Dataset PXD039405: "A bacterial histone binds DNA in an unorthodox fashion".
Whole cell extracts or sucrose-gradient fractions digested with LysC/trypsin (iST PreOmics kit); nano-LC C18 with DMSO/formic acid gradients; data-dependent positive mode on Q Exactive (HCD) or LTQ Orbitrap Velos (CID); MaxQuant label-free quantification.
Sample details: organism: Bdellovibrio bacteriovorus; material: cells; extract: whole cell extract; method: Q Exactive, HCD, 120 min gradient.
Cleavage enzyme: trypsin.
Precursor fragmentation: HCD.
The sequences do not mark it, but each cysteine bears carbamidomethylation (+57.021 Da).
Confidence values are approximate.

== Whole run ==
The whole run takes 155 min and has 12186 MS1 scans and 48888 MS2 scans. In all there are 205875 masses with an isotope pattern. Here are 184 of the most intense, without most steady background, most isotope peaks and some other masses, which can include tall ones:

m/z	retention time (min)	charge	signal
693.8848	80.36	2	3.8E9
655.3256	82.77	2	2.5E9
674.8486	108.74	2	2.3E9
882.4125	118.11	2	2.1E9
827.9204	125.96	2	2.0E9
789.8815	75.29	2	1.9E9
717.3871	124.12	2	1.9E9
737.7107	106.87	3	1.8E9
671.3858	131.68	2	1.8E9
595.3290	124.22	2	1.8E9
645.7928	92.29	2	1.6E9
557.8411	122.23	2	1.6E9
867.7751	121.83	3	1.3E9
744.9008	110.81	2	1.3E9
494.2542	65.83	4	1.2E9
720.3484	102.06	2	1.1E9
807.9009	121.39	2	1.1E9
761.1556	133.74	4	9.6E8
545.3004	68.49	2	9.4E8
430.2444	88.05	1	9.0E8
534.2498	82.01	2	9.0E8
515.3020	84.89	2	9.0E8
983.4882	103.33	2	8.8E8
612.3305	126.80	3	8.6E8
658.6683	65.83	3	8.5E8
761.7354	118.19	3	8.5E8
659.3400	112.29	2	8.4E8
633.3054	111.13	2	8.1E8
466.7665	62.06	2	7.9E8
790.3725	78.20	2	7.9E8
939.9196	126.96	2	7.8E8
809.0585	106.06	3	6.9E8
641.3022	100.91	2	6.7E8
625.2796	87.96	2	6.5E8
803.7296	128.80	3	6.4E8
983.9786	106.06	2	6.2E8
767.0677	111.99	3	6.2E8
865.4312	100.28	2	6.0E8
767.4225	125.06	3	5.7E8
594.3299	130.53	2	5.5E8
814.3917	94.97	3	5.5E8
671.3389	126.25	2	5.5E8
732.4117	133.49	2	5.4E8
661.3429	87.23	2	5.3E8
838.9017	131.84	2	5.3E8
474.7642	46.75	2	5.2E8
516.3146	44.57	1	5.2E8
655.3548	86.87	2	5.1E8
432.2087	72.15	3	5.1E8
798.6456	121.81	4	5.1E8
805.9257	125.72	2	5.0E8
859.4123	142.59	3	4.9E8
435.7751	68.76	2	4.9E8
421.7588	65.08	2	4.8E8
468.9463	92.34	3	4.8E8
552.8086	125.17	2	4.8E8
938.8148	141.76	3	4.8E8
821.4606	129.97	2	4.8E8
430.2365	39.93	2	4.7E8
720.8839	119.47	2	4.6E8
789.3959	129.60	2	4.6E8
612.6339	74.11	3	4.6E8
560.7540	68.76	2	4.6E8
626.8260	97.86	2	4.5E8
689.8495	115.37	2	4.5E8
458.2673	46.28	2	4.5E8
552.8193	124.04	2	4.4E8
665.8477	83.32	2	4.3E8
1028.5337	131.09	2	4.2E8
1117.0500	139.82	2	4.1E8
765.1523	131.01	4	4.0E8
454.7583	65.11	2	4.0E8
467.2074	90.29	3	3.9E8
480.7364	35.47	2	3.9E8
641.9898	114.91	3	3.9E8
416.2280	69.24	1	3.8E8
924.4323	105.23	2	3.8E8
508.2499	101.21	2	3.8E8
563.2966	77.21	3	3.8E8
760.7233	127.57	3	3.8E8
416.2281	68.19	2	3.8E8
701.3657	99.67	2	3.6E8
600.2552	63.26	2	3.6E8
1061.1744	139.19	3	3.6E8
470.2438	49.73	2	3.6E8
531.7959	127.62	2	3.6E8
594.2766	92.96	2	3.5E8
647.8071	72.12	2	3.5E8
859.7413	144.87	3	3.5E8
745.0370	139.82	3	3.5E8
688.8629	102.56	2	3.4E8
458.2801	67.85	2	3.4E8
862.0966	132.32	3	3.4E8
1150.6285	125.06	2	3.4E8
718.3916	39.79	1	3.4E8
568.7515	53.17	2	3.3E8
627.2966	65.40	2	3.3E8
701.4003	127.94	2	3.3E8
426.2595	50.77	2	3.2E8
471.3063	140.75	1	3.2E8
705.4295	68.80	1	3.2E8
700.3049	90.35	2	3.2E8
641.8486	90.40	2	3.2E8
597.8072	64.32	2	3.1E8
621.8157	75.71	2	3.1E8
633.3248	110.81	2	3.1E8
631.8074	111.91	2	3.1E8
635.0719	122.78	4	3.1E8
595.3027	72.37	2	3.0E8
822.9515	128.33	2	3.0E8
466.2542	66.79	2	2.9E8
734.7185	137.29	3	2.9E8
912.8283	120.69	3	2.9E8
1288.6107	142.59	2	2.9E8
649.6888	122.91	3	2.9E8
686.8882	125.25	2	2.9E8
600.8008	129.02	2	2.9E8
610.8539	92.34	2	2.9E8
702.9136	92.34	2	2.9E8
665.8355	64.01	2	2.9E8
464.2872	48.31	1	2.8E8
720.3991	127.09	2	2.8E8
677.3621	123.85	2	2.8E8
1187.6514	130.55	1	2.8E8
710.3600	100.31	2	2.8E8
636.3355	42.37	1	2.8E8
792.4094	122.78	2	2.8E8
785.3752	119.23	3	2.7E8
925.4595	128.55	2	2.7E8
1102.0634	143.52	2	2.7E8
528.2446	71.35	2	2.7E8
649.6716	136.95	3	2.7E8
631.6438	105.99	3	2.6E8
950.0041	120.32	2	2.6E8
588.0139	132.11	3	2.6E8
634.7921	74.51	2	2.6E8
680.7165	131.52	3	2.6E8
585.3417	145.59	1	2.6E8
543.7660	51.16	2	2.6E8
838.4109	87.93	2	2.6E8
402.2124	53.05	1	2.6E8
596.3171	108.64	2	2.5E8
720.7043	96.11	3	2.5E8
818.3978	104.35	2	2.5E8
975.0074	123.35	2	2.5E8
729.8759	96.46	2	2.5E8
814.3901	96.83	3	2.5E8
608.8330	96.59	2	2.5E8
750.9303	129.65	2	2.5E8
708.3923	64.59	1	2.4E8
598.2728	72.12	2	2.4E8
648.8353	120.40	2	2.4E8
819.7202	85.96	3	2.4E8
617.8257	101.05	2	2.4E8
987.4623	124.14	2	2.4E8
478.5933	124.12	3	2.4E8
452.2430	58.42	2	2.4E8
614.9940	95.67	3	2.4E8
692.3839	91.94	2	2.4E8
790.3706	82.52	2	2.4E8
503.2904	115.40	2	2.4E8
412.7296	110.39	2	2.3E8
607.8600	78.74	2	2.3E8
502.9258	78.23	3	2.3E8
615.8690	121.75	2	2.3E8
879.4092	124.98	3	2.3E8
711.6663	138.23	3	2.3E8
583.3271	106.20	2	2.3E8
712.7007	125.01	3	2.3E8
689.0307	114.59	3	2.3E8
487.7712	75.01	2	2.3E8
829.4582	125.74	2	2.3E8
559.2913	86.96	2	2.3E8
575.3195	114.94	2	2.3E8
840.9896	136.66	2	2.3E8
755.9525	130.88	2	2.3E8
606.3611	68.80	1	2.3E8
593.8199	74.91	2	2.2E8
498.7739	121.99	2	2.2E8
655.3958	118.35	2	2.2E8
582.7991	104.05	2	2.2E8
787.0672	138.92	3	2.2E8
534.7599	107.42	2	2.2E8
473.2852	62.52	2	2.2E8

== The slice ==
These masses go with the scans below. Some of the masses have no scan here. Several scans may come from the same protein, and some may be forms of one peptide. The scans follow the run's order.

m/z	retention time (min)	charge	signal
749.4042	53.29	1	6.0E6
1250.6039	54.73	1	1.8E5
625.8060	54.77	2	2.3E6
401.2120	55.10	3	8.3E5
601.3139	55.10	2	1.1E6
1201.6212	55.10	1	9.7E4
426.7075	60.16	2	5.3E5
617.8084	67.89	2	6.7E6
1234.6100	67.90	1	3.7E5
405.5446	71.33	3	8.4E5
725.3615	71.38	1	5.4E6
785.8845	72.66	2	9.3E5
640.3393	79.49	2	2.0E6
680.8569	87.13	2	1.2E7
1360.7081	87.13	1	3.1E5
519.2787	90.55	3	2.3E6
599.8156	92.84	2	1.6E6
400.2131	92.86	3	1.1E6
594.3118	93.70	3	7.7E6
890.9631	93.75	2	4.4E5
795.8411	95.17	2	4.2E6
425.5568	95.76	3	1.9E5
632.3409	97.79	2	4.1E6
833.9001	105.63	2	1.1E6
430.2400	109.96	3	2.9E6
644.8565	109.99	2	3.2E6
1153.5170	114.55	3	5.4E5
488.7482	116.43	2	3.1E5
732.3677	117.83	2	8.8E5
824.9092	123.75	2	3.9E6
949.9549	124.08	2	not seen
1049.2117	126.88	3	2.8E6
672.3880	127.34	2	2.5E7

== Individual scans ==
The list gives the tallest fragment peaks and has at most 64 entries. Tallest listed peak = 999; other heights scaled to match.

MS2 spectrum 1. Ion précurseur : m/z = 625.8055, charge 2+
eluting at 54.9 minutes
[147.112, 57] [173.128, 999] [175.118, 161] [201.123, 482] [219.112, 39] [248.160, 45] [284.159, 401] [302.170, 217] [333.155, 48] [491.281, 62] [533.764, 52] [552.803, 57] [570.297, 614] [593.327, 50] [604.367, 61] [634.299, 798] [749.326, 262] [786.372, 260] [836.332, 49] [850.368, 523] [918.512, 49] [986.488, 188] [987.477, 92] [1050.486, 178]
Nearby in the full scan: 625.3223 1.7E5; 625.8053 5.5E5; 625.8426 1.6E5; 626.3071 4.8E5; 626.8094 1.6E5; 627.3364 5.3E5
Candidate: SITVTDPNM[+15.9949]TR [very high, 99%]
Protein: UDP-glucose 4-epimerase (capE, Q6MME2)
Fragment ions: 173.128 a2; 634.299 y5; 570.297 y5-64; 850.368 y7; 201.123 b2; 284.159 b3-18; 749.326 y6; 786.372 y7-64; 302.170 b3; 986.488 y9-64; 1050.486 y9; 175.118 y1

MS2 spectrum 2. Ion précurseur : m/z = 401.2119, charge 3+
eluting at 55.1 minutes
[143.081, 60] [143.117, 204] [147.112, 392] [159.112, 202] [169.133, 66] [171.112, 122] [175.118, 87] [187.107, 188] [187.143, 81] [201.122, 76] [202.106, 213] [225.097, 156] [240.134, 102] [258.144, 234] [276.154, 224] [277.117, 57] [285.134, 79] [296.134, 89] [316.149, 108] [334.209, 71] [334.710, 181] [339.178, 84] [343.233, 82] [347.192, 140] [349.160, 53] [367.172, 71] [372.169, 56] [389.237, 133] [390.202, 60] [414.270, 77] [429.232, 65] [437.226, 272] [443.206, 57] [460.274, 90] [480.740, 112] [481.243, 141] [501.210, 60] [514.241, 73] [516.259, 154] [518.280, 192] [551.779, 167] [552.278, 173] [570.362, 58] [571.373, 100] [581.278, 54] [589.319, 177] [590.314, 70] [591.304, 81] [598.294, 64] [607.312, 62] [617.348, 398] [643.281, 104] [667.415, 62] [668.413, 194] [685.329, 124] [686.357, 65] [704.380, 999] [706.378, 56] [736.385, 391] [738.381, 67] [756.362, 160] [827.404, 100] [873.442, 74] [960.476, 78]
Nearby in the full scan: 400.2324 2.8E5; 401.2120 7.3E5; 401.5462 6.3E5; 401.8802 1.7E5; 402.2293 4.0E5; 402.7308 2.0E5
Candidate: VAASHFELAEK [very high, 99%]
Protein: Aspartate carbamoyltransferase (pyrB, Q6MPJ8)
Fragment ions: 147.112 y1; 736.385 y6; 437.226 y7^2; 258.144 y2-18; 276.154 y2; 143.117 a2; 589.319 y5; 552.278 y10^2 iso1; 551.779 y10^2; 516.259 y9^2; 347.192 y3; 171.112 b2; 480.740 y8^2; 460.274 y4; 296.134 int. ASH; 960.476 y8; 873.442 y7; 367.172 int. AASH; 501.210 int. SHFE; 390.202 int. FEL

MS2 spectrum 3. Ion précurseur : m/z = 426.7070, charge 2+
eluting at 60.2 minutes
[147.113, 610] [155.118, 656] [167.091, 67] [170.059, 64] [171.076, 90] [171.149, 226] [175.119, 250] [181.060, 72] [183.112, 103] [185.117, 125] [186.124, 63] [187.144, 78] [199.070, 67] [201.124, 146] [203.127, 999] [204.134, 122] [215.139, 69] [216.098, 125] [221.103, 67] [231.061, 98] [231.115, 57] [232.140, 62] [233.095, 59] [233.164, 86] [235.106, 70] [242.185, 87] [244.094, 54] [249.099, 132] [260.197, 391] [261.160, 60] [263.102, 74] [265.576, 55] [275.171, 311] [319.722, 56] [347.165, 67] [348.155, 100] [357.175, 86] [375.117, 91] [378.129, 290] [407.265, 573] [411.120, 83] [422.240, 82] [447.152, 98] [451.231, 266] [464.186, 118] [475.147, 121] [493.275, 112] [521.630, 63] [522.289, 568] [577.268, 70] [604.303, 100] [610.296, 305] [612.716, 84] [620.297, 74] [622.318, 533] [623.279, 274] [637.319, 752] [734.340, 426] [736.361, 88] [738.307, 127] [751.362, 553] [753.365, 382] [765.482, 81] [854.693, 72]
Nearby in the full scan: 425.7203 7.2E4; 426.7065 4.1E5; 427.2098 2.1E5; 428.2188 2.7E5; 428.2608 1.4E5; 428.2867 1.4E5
Candidate: NTDDFLK [high, 95%]
Protein: Uncharacterized protein (B9G79_09905, A0A1Z3N8R1)
Fragment ions: 637.319 y5; 147.113 y1; 407.265 y3; 522.289 y4; 260.197 y2; 378.129 int. DDF; 216.098 b2; 242.185 y2-18; 620.297 y5-17; 199.070 b2-17
Probable second peptide in the scan: VMEAFAGK [z=2] - 204.134 y2; 231.115 b2; 275.171 y3; 422.240 y4; 493.275 y5; 622.318 y6; 753.365 y7

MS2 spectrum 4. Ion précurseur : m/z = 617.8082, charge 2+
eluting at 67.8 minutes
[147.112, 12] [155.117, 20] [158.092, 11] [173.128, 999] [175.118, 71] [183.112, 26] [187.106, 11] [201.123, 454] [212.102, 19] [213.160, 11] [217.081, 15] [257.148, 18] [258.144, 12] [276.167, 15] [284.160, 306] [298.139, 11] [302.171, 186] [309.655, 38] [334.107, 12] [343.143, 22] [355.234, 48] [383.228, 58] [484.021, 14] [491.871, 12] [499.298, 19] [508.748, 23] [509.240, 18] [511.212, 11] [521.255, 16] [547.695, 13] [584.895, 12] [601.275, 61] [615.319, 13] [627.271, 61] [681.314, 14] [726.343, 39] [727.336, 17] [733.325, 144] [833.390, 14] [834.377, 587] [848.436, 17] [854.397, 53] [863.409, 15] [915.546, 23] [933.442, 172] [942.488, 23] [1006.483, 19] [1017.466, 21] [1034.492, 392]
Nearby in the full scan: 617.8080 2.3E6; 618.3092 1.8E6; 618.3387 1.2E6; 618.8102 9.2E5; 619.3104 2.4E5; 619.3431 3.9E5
Compared with scan 1, this peptide measures about 15.99 Da lighter. Shared peaks include scan 1's b2, b3 and y1. Moved by the same mass: that scan's y6 to 733.325, y7 to 834.377, y9 to 1034.492.
Candidate: SITVTDPNMTR [very high, 99%]
Protein: UDP-glucose 4-epimerase (capE, Q6MME2)
Fragment ions: 173.128 a2; 834.377 y7; 201.123 b2; 1034.492 y9; 284.160 b3-18; 302.171 b3; 933.442 y8; 733.325 y6; 175.118 y1; 601.275 y5-17; 383.228 b4-18; 309.655 y5^2; 183.112 b2-18; 508.748 y9-18^2; 343.143 int. PNM; 1017.466 y9-17; 212.102 int. PN; 509.240 y9-17^2; 521.255 y4; 276.167 y2; 217.081 int. TD; 158.092 y1-17

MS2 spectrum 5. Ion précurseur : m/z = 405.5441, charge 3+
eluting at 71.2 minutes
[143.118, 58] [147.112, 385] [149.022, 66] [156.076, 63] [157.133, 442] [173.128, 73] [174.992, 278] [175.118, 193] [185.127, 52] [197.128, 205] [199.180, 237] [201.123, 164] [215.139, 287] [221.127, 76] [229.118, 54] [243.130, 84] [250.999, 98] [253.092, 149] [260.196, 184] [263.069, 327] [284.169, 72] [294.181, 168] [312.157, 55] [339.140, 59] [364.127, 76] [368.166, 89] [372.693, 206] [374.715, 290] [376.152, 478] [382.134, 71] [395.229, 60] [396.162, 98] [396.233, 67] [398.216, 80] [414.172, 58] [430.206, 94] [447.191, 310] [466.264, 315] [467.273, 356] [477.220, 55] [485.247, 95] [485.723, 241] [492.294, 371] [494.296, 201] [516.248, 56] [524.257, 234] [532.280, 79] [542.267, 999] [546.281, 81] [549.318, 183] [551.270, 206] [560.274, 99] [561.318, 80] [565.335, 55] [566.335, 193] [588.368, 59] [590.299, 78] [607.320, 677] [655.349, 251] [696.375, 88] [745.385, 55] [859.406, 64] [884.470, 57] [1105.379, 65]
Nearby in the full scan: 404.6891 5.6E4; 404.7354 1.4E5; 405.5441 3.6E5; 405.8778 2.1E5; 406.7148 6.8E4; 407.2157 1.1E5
Candidate: ALM[+15.9949]DLLGSGGHK [very high, 99%]
Protein: UDP-glucose 4-epimerase (capE, Q6MME2)
Fragment ions: 542.267 y6; 376.152 int. LM[+15.9949]D; 157.133 a2; 147.112 y1; 447.191 b4; 655.349 y7; 524.257 y6-18; 560.274 b5; 485.247 y5; 243.130 y5^2; 398.216 y4; 532.280 a5; 284.169 y2; 339.140 int. SGGH; 185.127 b2

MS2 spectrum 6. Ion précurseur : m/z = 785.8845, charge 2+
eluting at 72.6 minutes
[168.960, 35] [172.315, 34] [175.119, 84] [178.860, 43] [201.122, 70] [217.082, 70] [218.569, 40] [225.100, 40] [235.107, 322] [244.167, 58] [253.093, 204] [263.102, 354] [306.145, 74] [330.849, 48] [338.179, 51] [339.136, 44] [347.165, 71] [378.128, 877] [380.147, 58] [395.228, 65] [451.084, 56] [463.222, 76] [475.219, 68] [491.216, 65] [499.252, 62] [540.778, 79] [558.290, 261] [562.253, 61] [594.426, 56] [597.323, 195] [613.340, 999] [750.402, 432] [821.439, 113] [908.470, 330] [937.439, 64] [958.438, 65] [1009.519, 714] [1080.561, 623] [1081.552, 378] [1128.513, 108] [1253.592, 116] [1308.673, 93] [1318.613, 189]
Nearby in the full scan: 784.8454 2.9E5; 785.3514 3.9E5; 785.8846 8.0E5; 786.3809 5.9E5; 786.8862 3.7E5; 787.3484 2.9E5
Candidate: DFDIATSAHPNQVR [very high, 99%]
Protein: Poly(A) polymerase (pcnB, Q6MHS6)
Fragment ions: 613.340 y5; 378.128 b3; 1009.519 y9; 1080.561 y10; 750.402 y6; 263.102 b2; 908.470 y8; 235.107 a2; 597.323 y11^2; 821.439 y7; 1308.673 y12; 175.119 y1; 540.778 y10^2; 463.222 a4; 958.438 b9; 491.216 b4; 562.253 b5

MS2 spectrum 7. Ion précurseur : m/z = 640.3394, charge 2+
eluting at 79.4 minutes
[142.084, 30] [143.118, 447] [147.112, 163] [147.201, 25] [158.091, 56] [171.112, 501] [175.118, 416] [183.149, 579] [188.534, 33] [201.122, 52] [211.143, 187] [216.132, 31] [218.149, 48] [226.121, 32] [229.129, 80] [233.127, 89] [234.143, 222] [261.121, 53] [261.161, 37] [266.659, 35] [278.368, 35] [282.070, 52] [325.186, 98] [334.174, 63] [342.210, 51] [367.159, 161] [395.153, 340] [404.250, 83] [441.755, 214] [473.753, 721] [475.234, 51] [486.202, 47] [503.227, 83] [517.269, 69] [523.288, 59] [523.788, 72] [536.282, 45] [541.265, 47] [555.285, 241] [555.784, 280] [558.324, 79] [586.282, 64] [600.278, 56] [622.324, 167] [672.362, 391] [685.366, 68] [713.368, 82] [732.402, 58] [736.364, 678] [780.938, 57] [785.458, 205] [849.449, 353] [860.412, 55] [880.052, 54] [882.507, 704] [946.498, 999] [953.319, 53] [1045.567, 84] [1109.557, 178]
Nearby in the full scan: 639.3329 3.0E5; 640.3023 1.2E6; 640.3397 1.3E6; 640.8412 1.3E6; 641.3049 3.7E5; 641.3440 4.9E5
Candidate: AVYPINAM[+15.9949]GISK [very high, 99%]
Protein: UDP-glucose 4-epimerase (capE, Q6MME2)
Fragment ions: 946.498 y9; 473.753 y9^2; 882.507 y9-64; 736.364 y7; 183.149 int. PI-28; 171.112 b2; 143.118 a2; 672.362 y7-64; 849.449 y8; 555.784 y10^2 iso1; 555.285 y10^2; 234.143 y2; 441.755 y9-64^2; 211.143 int. PI; 1109.557 y10; 622.324 y6; 147.112 y1; 325.186 int. PIN; 233.127 int. YP-28; 1045.567 y10-64; 404.250 y4; 558.324 y6-64; 523.788 y10-64^2 iso1; 334.174 b3; 523.288 y10-64^2; 600.278 int. PINAM[+15.9949]G; 261.121 int. YP; 201.122 int. IS; 216.132 y2-18

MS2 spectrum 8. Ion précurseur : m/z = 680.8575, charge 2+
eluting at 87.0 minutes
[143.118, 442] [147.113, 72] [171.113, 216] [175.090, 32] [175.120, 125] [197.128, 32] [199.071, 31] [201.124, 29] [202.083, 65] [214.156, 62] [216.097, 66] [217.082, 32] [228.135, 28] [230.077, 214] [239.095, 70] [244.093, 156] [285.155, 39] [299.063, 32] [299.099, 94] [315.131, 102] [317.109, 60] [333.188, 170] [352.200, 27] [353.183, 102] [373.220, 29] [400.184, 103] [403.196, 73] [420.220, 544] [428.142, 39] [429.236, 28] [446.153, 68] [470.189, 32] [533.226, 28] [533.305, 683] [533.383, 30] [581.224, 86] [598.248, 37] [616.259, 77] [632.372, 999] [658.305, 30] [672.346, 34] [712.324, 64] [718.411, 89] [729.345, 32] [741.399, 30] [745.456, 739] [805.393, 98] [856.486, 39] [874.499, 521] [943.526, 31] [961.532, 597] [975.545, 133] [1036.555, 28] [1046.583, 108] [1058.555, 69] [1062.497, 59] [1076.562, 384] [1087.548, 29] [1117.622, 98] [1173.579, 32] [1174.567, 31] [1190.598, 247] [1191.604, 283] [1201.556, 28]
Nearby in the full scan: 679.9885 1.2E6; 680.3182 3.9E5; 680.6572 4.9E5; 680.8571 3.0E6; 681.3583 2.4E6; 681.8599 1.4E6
Candidate: GLNDSEIVISGTR [very high, 99%]
Protein: UDP-glucose 4-epimerase (capE, Q6MME2)
Fragment ions: 632.372 y6; 745.456 y7; 533.305 y5; 961.532 y9; 420.220 y4; 874.499 y8; 143.118 a2; 1076.562 y10; 1191.604 y11 iso1; 1190.598 y11; 171.113 b2; 230.077 int. ND; 333.188 y3; 175.120 y1; 400.184 b4; 299.099 int. NDS-18; 616.259 b6; 403.196 y4-17; 1058.555 y10-18; 446.153 int. NDSE; 202.083 int. ND-28; 317.109 int. NDS; 856.486 y8-18; 285.155 b3; 598.248 b6-18; 672.346 parent-17^2; 217.082 int. SE; 1173.579 y11-17; 470.189 b5-17; 729.345 b7; 199.071 int. SE-18; 943.526 y9-18; 201.124 int. IS; 228.135 int. LN; 429.236 y8-17^2

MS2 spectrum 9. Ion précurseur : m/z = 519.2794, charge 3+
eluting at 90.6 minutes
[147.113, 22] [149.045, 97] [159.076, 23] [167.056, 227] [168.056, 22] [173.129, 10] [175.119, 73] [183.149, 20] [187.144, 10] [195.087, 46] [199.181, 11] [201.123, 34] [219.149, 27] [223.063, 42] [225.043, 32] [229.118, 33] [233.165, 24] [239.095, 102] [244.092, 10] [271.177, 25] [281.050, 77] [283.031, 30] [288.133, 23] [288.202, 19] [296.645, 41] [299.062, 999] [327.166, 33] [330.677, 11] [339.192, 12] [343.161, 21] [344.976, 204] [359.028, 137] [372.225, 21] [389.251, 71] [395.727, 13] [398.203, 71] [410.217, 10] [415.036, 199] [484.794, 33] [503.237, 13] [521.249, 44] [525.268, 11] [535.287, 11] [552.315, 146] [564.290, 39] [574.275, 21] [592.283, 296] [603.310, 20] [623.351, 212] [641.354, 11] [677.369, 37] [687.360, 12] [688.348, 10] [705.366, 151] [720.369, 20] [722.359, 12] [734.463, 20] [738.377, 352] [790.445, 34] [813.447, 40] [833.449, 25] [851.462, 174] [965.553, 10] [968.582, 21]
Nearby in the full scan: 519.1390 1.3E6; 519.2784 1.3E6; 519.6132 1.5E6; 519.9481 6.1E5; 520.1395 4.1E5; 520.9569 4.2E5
Candidate: GHPTQALLDAYTLR [high, 90%]; alternatively GHPTQALLDAYTIR [very low, 10%]
The sequence fits with Ile and with Leu.
Protein: Aspartate carbamoyltransferase (pyrB, Q6MPJ8)
Fragment ions (best match): 738.377 y6; 592.283 b6; 623.351 y5; 851.462 y7; 705.366 b7; 552.315 y4; 175.119 y1; 398.203 int. PTQA; 389.251 y3; 195.087 b2; 521.249 b5; 296.645 b6^2; 564.290 a6; 677.369 a7; 327.166 int. PTQ; 271.177 y2-17; 833.449 y7-18; 288.133 b6-17^2; 574.275 b6-18; 372.225 y3-17; 720.369 y6-18; 288.202 y2; 503.237 b5-18; 687.360 b7-18; 535.287 y4-17

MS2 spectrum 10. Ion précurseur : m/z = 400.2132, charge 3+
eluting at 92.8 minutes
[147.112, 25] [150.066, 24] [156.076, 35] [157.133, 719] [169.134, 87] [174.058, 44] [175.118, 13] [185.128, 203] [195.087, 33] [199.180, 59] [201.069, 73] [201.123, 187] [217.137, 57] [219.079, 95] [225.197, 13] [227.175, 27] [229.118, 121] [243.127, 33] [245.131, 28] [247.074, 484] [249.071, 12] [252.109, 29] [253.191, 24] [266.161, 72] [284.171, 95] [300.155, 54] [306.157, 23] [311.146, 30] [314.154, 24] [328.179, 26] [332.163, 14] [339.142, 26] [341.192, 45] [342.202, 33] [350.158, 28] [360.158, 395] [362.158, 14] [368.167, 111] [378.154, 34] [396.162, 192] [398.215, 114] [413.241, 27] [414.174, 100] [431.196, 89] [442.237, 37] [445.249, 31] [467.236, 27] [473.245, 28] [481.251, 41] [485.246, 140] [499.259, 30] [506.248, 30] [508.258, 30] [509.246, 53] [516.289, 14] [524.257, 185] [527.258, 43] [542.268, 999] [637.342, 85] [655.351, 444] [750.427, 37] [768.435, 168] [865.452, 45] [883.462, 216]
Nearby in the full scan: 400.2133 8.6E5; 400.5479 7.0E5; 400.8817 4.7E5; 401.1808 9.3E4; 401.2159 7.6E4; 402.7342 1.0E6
Relative to scan 5, the neutral mass is about 15.99 Da lighter. Recurring here: that scan's b2, y1, y2, y4, y5, y5^2, y6 and y7. Moved by the same mass: that scan's b4 to 431.196.
Candidate: ALMDLLGSGGHK [very high, 99%]
Protein: UDP-glucose 4-epimerase (capE, Q6MME2)
Fragment ions: 542.268 y6; 157.133 a2; 247.074 int. MD; 655.351 y7; 360.158 int. LMD; 883.462 y9; 185.128 b2; 201.123 int. DL-28; 524.257 y6-18; 768.435 y8; 485.246 y5; 229.118 int. DL; 398.215 y4; 219.079 int. MD-28; 284.171 y2; 431.196 b4; 637.342 y7-18; 266.161 y2-18; 199.180 int. LL-28; 217.137 int. LM-28; 865.452 y9-18; 341.192 y3; 750.427 y8-18; 442.237 y9^2; 243.127 y5^2; 195.087 int. GH; 342.202 int. DLL; 252.109 int. GGH; 245.131 int. LM; 473.245 int. LMDL; 227.175 int. LL; 467.236 y5-18; 339.142 int. SGGH; 328.179 y7^2; 147.112 y1

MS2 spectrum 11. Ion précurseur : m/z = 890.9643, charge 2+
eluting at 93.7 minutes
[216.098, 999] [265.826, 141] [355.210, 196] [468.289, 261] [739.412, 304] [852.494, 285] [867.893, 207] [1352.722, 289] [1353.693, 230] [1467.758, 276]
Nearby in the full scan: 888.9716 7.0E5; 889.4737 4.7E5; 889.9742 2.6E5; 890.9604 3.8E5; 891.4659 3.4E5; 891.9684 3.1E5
Candidate: TNVNGTENVLEAAIHAK [high, 90%]
Protein: UDP-glucose 4-epimerase (capE, Q6MME2)
Fragment ions: 216.098 b2; 739.412 y7; 1352.722 y13; 852.494 y8; 468.289 y4; 355.210 y3

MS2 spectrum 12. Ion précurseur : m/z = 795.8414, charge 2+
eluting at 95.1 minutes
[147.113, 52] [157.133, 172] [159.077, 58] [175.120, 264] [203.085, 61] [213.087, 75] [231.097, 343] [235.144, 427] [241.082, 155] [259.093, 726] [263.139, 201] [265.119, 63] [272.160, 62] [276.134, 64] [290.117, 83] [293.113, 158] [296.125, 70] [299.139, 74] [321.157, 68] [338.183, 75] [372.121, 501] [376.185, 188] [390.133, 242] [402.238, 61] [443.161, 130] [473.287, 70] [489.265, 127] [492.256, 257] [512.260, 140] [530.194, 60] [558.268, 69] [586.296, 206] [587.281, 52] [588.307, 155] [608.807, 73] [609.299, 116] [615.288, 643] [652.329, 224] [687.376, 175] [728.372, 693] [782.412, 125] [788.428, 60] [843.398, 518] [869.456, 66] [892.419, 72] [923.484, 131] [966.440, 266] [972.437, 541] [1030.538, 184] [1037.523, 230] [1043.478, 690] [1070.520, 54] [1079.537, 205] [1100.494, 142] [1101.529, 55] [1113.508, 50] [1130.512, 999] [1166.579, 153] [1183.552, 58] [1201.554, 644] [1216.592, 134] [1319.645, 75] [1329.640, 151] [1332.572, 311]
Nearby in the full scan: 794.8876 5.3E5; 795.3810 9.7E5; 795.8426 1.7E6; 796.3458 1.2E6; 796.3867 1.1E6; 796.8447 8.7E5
Candidate: EEMASAEDLGGYYR [very high, 99%]
Protein: UDP-glucose 4-epimerase (capE, Q6MME2)
Fragment ions: 1130.512 y10; 259.093 b2; 728.372 y6; 1043.478 y9; 1201.554 y11; 615.288 y5; 972.437 y8; 843.398 y7; 372.121 b3-18; 231.097 a2; 175.120 y1; 390.133 b3; 241.082 b2-18; 443.161 b4-18; 290.117 int. MAS; 338.183 y2; 558.268 y4; 321.157 y2-17; 203.085 int. MA; 530.194 b5-18; 159.077 int. AS

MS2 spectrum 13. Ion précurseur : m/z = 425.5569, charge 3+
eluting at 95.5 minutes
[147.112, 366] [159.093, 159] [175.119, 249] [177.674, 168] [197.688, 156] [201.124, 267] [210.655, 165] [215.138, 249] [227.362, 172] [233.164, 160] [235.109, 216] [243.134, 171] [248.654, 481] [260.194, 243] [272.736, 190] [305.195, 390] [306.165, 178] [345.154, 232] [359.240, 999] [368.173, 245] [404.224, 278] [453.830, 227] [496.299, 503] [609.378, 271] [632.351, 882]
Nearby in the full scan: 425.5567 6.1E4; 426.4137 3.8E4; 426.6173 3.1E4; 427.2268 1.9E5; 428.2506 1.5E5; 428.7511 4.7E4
Candidate: M[+15.9949]EIFEIHLAR [high, 90%]
Protein: Poly(A) polymerase (pcnB, Q6MHS6)
Fragment ions: 359.240 y3; 496.299 y4; 248.654 y4^2; 305.195 y5^2; 404.224 parent-64^3; 609.378 y5; 175.119 y1

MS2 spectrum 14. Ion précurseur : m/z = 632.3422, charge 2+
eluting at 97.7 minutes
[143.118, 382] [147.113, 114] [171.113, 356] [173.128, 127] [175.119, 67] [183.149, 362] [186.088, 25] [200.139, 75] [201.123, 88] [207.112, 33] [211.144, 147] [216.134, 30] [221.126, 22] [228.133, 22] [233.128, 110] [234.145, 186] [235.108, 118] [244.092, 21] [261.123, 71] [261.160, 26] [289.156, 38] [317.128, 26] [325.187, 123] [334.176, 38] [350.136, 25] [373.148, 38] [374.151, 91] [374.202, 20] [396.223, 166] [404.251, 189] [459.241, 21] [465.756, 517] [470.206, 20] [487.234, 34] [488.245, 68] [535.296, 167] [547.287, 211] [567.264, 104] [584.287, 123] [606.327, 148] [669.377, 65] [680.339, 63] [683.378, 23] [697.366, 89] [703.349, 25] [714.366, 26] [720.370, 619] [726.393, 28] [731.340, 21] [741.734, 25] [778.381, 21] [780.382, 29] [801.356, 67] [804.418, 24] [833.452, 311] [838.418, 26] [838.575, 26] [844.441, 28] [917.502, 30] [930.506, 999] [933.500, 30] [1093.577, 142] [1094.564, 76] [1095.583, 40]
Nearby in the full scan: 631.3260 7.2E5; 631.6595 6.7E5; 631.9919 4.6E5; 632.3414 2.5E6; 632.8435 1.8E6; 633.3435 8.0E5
Against scan 7, the neutral mass is about 15.99 Da lighter. The peaks in common include scan 7's b2, b3, y1, y2 and y4. Shifted by that mass, divided by the ion's charge: that scan's y6 to 606.327, y7 to 720.370, y8 to 833.452, y9 to 930.506, y9^2 to 465.756.
Candidate: AVYPINAMGISK [very high, 99%]
Protein: UDP-glucose 4-epimerase (capE, Q6MME2)
Fragment ions: 930.506 y9; 720.370 y7; 465.756 y9^2; 143.118 a2; 183.149 int. PI-28; 171.113 b2; 833.452 y8; 547.287 y10^2; 404.251 y4; 234.145 y2; 535.296 y5; 396.223 int. PINA; 606.327 y6; 211.144 int. PI; 1093.577 y10; 173.128 int. IS-28; 584.287 int. PINAMG; 325.187 int. PIN; 147.113 y1; 233.128 int. YP-28; 374.151 int. NAMG; 201.123 int. IS; 200.139 int. IN-28; 261.123 int. YP; 334.176 b3; 216.134 y2-18; 317.128 int. NAM; 186.088 int. NA; 703.349 y7-17; 228.133 int. IN

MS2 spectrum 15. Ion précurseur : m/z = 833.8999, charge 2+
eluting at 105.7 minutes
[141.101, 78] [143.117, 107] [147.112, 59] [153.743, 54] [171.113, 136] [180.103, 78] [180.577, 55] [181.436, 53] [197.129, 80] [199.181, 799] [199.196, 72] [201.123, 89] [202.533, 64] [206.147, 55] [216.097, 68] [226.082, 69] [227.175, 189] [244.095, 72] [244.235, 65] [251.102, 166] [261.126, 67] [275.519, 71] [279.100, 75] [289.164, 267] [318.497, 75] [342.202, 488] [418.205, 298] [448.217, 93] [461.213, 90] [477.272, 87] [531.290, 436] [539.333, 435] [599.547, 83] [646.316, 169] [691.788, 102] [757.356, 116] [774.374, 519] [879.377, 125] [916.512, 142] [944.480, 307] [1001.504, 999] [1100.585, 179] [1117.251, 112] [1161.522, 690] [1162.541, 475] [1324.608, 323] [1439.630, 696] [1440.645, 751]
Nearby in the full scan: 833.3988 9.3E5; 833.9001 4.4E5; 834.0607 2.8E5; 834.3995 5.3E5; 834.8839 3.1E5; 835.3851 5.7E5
Candidate: LIDYCGGIQDIENR selected as M+1 [very high, 99%]
Protein: Poly(A) polymerase (pcnB, Q6MHS6)
Fragment ions: 1001.504 y9; 199.181 a2; 1440.645 y12 iso1; 1439.630 y12; 1161.522 y10; 774.374 y6; 342.202 b3; 531.290 y4; 944.480 y8; 418.205 y3; 289.164 y2; 227.175 b2; 646.316 y5; 251.102 int. DY-28; 171.113 int. GI; 143.117 int. GI-28; 279.100 int. DY; 244.095 int. QD; 216.097 int. QD-28

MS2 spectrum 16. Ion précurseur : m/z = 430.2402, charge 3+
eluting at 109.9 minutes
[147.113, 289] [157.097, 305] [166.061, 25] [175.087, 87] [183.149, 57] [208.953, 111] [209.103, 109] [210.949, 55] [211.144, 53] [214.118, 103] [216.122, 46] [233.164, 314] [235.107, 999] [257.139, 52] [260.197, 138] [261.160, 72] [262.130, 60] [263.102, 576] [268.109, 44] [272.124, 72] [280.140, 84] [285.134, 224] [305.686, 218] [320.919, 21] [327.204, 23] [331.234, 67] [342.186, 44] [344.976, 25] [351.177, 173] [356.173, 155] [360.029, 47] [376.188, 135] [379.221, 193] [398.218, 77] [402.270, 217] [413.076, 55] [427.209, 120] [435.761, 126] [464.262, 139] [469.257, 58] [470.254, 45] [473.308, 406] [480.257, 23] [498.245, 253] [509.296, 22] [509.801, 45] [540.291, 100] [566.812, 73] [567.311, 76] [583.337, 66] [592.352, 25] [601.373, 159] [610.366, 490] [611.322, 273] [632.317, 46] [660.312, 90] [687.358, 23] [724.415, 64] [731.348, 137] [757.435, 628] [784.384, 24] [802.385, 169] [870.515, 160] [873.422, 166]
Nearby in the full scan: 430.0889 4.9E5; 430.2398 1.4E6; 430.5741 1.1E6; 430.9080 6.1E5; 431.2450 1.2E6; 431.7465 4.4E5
Candidate: GVDFIFHAAALK [very high, 99%]
Protein: UDP-glucose 4-epimerase (capE, Q6MME2)
Fragment ions: 757.435 y7; 610.366 y6; 473.308 y5; 157.097 b2; 147.113 y1; 305.686 y6^2; 402.270 y4; 379.221 y7^2; 351.177 int. HAAA; 870.515 y8; 356.173 int. FHA; 260.197 y2; 376.188 int. DFI; 435.761 y8^2; 427.209 int. FHAA; 214.118 int. AAA; 280.140 int. HAA; 398.218 int. IFH; 567.311 y10^2 iso1; 566.812 y10^2; 272.124 b3; 331.234 y3; 469.257 int. IFHA; 327.204 int. AAAL; 509.296 y9^2

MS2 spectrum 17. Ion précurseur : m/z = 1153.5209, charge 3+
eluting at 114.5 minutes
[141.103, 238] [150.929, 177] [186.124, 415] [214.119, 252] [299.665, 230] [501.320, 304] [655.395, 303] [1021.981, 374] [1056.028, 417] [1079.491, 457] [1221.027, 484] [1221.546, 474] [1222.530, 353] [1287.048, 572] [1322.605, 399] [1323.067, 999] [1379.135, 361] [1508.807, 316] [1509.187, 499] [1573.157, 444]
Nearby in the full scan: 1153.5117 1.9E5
Candidate: NVTQEELADQGDDSVEGDNYFGTVEEDAVRR selected as M+1 [low, 60%]
Protein: Poly(A) polymerase (pcnB, Q6MHS6), if the peptide is right
Fragment ions: 1287.048 y23^2; 1221.027 y22-17^2; 1079.491 y19^2; 186.124 a2; 1021.981 y18^2; 1379.135 y25^2; 501.320 y4; 214.119 b2

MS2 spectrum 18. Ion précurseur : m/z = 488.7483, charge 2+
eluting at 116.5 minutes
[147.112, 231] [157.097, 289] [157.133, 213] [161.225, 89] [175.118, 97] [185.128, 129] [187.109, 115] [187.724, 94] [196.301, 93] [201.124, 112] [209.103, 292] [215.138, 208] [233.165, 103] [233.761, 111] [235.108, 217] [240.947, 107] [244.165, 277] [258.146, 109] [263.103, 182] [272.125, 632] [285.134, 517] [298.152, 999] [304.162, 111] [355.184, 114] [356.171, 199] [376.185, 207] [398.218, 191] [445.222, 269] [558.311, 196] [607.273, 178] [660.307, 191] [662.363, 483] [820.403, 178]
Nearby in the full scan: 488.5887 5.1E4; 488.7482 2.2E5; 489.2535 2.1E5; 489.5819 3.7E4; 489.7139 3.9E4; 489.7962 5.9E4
Against scan 16, the neutral mass is about 312.22 Da lighter. The peaks in common include scan 16's b2 and b3. Shifted by that mass: scan 16's y6 to 298.152 (y3 here), y7 to 445.222 (y4 here), y8 to 558.311 (y5 here).
Candidate: GVDFIFHAA [very high, 99%]
Protein: UDP-glucose 4-epimerase (capE, Q6MME2)
Fragment ions: 298.152 y3; 272.125 b3; 157.097 b2; 445.222 y4; 376.185 int. DFI; 356.171 int. FHA; 558.311 y5; 398.218 int. IFH; 820.403 y7

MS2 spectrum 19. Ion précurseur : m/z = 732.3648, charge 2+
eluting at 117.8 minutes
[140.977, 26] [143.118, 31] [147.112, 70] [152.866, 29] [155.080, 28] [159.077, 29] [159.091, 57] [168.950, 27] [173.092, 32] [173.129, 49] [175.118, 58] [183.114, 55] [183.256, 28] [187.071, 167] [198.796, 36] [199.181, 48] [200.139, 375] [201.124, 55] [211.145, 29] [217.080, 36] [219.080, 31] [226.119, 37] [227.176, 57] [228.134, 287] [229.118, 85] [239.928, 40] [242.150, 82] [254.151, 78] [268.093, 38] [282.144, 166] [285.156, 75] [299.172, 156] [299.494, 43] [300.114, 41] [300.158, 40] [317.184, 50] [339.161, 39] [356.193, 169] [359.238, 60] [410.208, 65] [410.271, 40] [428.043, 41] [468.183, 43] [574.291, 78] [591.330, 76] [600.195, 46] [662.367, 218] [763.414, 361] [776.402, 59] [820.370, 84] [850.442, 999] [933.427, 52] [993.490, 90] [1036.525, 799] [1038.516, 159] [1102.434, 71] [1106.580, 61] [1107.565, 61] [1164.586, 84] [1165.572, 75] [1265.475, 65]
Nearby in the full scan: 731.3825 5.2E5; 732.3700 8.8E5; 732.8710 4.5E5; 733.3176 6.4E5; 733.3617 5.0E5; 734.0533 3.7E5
Candidate: EGLQWSTATMALR [high, 90%]
Protein: Aspartate carbamoyltransferase (pyrB, Q6MPJ8)
Fragment ions: 850.442 y8; 1036.525 y9; 763.414 y7; 662.367 y6; 187.071 b2; 282.144 b3-18; 299.172 int. GLQ; 1164.586 y10; 242.150 int. LQ; 591.330 y5; 410.208 b4-18; 359.238 y3; 175.118 y1; 159.091 imm(W); 300.158 b3; 173.092 int. TA; 159.077 a2; 155.080 int. TA-18

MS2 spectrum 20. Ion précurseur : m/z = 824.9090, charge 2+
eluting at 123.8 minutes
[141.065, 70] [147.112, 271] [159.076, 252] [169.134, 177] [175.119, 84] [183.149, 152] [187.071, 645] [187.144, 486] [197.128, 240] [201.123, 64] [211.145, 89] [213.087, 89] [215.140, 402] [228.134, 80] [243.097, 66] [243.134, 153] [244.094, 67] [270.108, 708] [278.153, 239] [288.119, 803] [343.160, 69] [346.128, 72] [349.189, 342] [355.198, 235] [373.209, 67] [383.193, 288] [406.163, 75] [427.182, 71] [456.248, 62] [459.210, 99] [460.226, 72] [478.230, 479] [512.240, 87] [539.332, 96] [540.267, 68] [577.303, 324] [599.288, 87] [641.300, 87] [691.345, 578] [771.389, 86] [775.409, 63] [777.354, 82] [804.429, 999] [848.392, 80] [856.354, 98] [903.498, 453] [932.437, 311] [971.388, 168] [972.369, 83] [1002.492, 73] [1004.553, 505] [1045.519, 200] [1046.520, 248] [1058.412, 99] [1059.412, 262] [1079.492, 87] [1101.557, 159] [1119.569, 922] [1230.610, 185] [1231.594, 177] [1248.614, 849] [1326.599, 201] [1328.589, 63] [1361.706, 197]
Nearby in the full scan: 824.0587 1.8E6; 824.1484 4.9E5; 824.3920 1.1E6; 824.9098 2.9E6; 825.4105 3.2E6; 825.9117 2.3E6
Candidate: GETLEDTVLNVEAMK [very high, 99%]
Protein: Aspartate carbamoyltransferase (pyrB, Q6MPJ8)
Fragment ions: 804.429 y7; 1119.569 y10; 1248.614 y11; 288.119 b3; 270.108 b3-18; 187.071 b2; 691.345 y6; 1004.553 y9; 187.144 int. TL-28; 478.230 y4; 903.498 y8; 215.140 int. TL; 349.189 y3; 577.303 y5; 383.193 b4-18; 147.112 y1; 159.076 a2; 197.128 int. TL-18; 278.153 y2; 1361.706 y12; 1230.610 y11-18; 1231.594 y11-17; 1101.557 y10-18; 243.134 int. LE; 459.210 int. TLED; 512.240 b5-18; 228.134 int. LN; 460.226 y4-18; 343.160 int. NVE; 201.123 int. TV; 456.248 int. LNVE

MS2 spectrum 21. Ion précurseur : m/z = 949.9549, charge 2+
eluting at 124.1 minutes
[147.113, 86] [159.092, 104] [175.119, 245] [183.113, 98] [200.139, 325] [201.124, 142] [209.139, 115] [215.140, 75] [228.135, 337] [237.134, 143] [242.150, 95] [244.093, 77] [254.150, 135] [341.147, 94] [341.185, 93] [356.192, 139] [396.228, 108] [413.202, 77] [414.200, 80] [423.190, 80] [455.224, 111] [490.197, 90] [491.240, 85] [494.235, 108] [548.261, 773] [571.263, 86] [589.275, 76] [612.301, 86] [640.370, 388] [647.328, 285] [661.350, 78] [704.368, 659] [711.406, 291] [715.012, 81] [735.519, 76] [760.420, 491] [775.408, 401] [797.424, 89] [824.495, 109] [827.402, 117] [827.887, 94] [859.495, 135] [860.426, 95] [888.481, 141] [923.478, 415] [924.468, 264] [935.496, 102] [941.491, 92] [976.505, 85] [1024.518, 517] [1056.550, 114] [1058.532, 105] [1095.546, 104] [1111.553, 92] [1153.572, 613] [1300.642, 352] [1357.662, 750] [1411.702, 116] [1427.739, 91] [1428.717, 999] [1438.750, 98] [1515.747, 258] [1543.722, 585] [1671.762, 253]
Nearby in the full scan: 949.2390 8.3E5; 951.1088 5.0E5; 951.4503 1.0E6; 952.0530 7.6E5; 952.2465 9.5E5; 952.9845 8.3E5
Candidate: NLQDAGFETYLVGGCVR [very high, 99%]
Protein: Poly(A) polymerase (pcnB, Q6MHS6)
Fragment ions: 1428.717 y13; 548.261 y5; 1357.662 y12; 1153.572 y10; 1543.722 y14; 1024.518 y9; 760.420 y7; 923.478 y8; 1300.642 y11; 228.135 b2; 200.139 a2; 647.328 y6; 1671.762 y15; 175.119 y1; 356.192 b3; 827.402 y15-18^2; 242.150 int. LQ; 827.887 y15-17^2; 491.240 y4; 244.093 int. QD

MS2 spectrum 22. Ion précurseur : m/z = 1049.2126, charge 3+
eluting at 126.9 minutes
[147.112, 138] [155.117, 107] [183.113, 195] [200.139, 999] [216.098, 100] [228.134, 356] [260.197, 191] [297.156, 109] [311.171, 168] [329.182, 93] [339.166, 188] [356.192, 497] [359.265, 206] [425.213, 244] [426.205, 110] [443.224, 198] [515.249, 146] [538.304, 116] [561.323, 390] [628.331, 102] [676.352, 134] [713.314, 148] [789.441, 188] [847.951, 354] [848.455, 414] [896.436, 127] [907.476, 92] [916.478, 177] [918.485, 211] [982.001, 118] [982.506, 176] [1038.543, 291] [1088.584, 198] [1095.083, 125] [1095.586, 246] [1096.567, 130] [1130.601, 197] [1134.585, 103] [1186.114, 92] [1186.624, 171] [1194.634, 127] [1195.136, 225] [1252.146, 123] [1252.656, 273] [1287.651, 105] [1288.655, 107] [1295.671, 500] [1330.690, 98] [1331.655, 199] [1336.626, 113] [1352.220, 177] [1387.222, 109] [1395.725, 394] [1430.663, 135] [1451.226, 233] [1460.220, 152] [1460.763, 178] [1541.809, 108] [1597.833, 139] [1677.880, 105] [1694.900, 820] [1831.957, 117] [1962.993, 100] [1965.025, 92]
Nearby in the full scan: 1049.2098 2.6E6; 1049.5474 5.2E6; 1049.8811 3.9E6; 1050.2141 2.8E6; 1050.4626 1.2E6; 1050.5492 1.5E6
Candidate: NLQSLSDQALIMHPGPINQGIELDSDVLK [very high, 99%]
Protein: Aspartate carbamoyltransferase (pyrB, Q6MPJ8)
Fragment ions: 200.139 a2; 1694.900 y16; 1295.671 y24^2; 356.192 b3; 848.455 y16^2 iso1; 1395.725 y26^2; 561.323 y5; 228.134 b2; 847.951 y16^2; 1038.543 y19^2; 1252.656 y23^2 iso1; 1095.586 y20^2 iso1; 425.213 b4-18; 1451.226 y27-17^2; 1195.136 y22^2 iso1; 918.485 y8; 359.265 y3; 1088.584 y10; 443.224 b4; 1130.601 y21^2; 260.197 y2; 789.441 y7; 339.166 b3-17; 916.478 y17^2; 1352.220 y25^2; 982.506 y18^2 iso1; 1186.624 y22-17^2 iso1; 311.171 int. LQS-18; 1597.833 y15; 147.112 y1; 676.352 y6; 1194.634 y22^2; 1095.083 y20^2; 1252.146 y23^2; 982.001 y18^2; 1831.957 y17; 538.304 b5-18; 1387.222 y26-17^2; 1677.880 y16-17; 216.098 int. QS; 1962.993 y18; 1330.690 y12; 329.182 int. LQS; 1186.114 y22-17^2; 907.476 y17-18^2

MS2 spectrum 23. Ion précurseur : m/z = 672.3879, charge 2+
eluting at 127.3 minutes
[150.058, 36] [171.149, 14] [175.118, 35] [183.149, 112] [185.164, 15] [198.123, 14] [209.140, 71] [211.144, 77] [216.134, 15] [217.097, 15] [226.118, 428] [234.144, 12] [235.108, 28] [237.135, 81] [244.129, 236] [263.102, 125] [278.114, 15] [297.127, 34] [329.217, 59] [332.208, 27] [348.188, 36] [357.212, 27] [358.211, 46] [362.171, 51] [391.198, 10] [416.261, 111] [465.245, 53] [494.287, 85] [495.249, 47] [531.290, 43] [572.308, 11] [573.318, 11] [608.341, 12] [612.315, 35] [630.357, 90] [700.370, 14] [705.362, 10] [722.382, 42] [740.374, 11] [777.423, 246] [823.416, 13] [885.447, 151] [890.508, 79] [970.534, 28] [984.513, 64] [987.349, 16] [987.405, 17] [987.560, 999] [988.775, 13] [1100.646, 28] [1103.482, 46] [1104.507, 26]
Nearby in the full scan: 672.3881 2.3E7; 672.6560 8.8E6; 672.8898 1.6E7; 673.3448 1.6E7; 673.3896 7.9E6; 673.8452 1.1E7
Candidate: GSVIPLFVDQIR [very high, 99%]
Protein: UDP-glucose 4-epimerase (capE, Q6MME2)
Fragment ions: 987.560 y8; 226.118 b3-18; 777.423 y6; 244.129 b3; 183.149 int. IP-28; 416.261 y3; 630.357 y5; 494.287 y8^2; 890.508 y7; 211.144 int. IP; 329.217 a4; 362.171 int. FVD; 358.211 int. PLF; 531.290 y4; 175.118 y1; 1100.646 y9; 970.534 y8-17; 357.212 b4; 216.134 a3; 700.370 int. PLFVDQ; 572.308 int. PLFVD

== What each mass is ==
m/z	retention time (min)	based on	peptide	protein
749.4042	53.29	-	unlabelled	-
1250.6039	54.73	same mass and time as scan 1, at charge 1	SITVTDPNM[+15.9949]TR	capE
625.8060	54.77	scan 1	SITVTDPNM[+15.9949]TR	capE
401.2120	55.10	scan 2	VAASHFELAEK	pyrB
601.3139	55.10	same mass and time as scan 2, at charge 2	VAASHFELAEK	pyrB
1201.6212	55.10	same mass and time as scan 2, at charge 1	VAASHFELAEK	pyrB
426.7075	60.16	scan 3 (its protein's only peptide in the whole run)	NTDDFLK	Uncharacterized protein (A0A1Z3N8R1) (rests on one peptide)
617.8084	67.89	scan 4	SITVTDPNMTR	capE
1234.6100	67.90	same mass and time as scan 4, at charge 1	SITVTDPNMTR	capE
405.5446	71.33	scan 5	ALM[+15.9949]DLLGSGGHK	capE
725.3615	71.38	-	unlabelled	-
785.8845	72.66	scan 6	DFDIATSAHPNQVR	pcnB
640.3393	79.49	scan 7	AVYPINAM[+15.9949]GISK	capE
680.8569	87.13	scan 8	GLNDSEIVISGTR	capE
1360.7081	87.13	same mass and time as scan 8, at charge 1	GLNDSEIVISGTR	capE
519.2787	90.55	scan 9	GHPTQALLDAYTLR	pyrB
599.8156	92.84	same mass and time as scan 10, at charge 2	ALMDLLGSGGHK	capE
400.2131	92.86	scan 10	ALMDLLGSGGHK	capE
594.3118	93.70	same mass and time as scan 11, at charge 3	TNVNGTENVLEAAIHAK	capE
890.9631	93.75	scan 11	TNVNGTENVLEAAIHAK	capE
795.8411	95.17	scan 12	EEMASAEDLGGYYR	capE
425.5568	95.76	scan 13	M[+15.9949]EIFEIHLAR	pcnB
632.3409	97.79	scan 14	AVYPINAMGISK	capE
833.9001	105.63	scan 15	LIDYCGGIQDIENR selected as M+1	pcnB
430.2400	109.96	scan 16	GVDFIFHAAALK	capE
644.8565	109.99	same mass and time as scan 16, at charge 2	GVDFIFHAAALK	capE
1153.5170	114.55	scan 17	NVTQEELADQGDDSVEGDNYFGTVEEDAVRR selected as M+1 (uncertain)	pcnB, if the peptide is right
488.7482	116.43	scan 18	GVDFIFHAA	capE
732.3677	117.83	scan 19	EGLQWSTATMALR	pyrB
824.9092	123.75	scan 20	GETLEDTVLNVEAMK	pyrB
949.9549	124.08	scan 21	NLQDAGFETYLVGGCVR	pcnB
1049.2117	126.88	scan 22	NLQSLSDQALIMHPGPINQGIELDSDVLK	pyrB
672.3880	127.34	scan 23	GSVIPLFVDQIR	capE

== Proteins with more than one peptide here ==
- Scans 1, 4, 5, 7, 8, 10, 11, 12, 14, 16, 18 and 23: 9 peptides of UDP-glucose 4-epimerase (capE, Q6MME2). These scans cover residues 76-87, 102-118, 130-141, 154-166, 175-186, 190-200, 240-251 and 271-284 of its 347 residues.
- Scans 2, 9, 19, 20 and 22: 5 peptides of Aspartate carbamoyltransferase (pyrB, Q6MPJ8). These scans cover residues 85-99, 133-146, 168-178, 206-218 and 243-271 of its 300 residues.
- Scans 6, 13, 15 and 21: 4 peptides of Poly(A) polymerase (pcnB, Q6MHS6). These scans cover residues 33-49, 59-72, 151-164 and 263-272 of its 409 residues. Scan 17 may belong here too.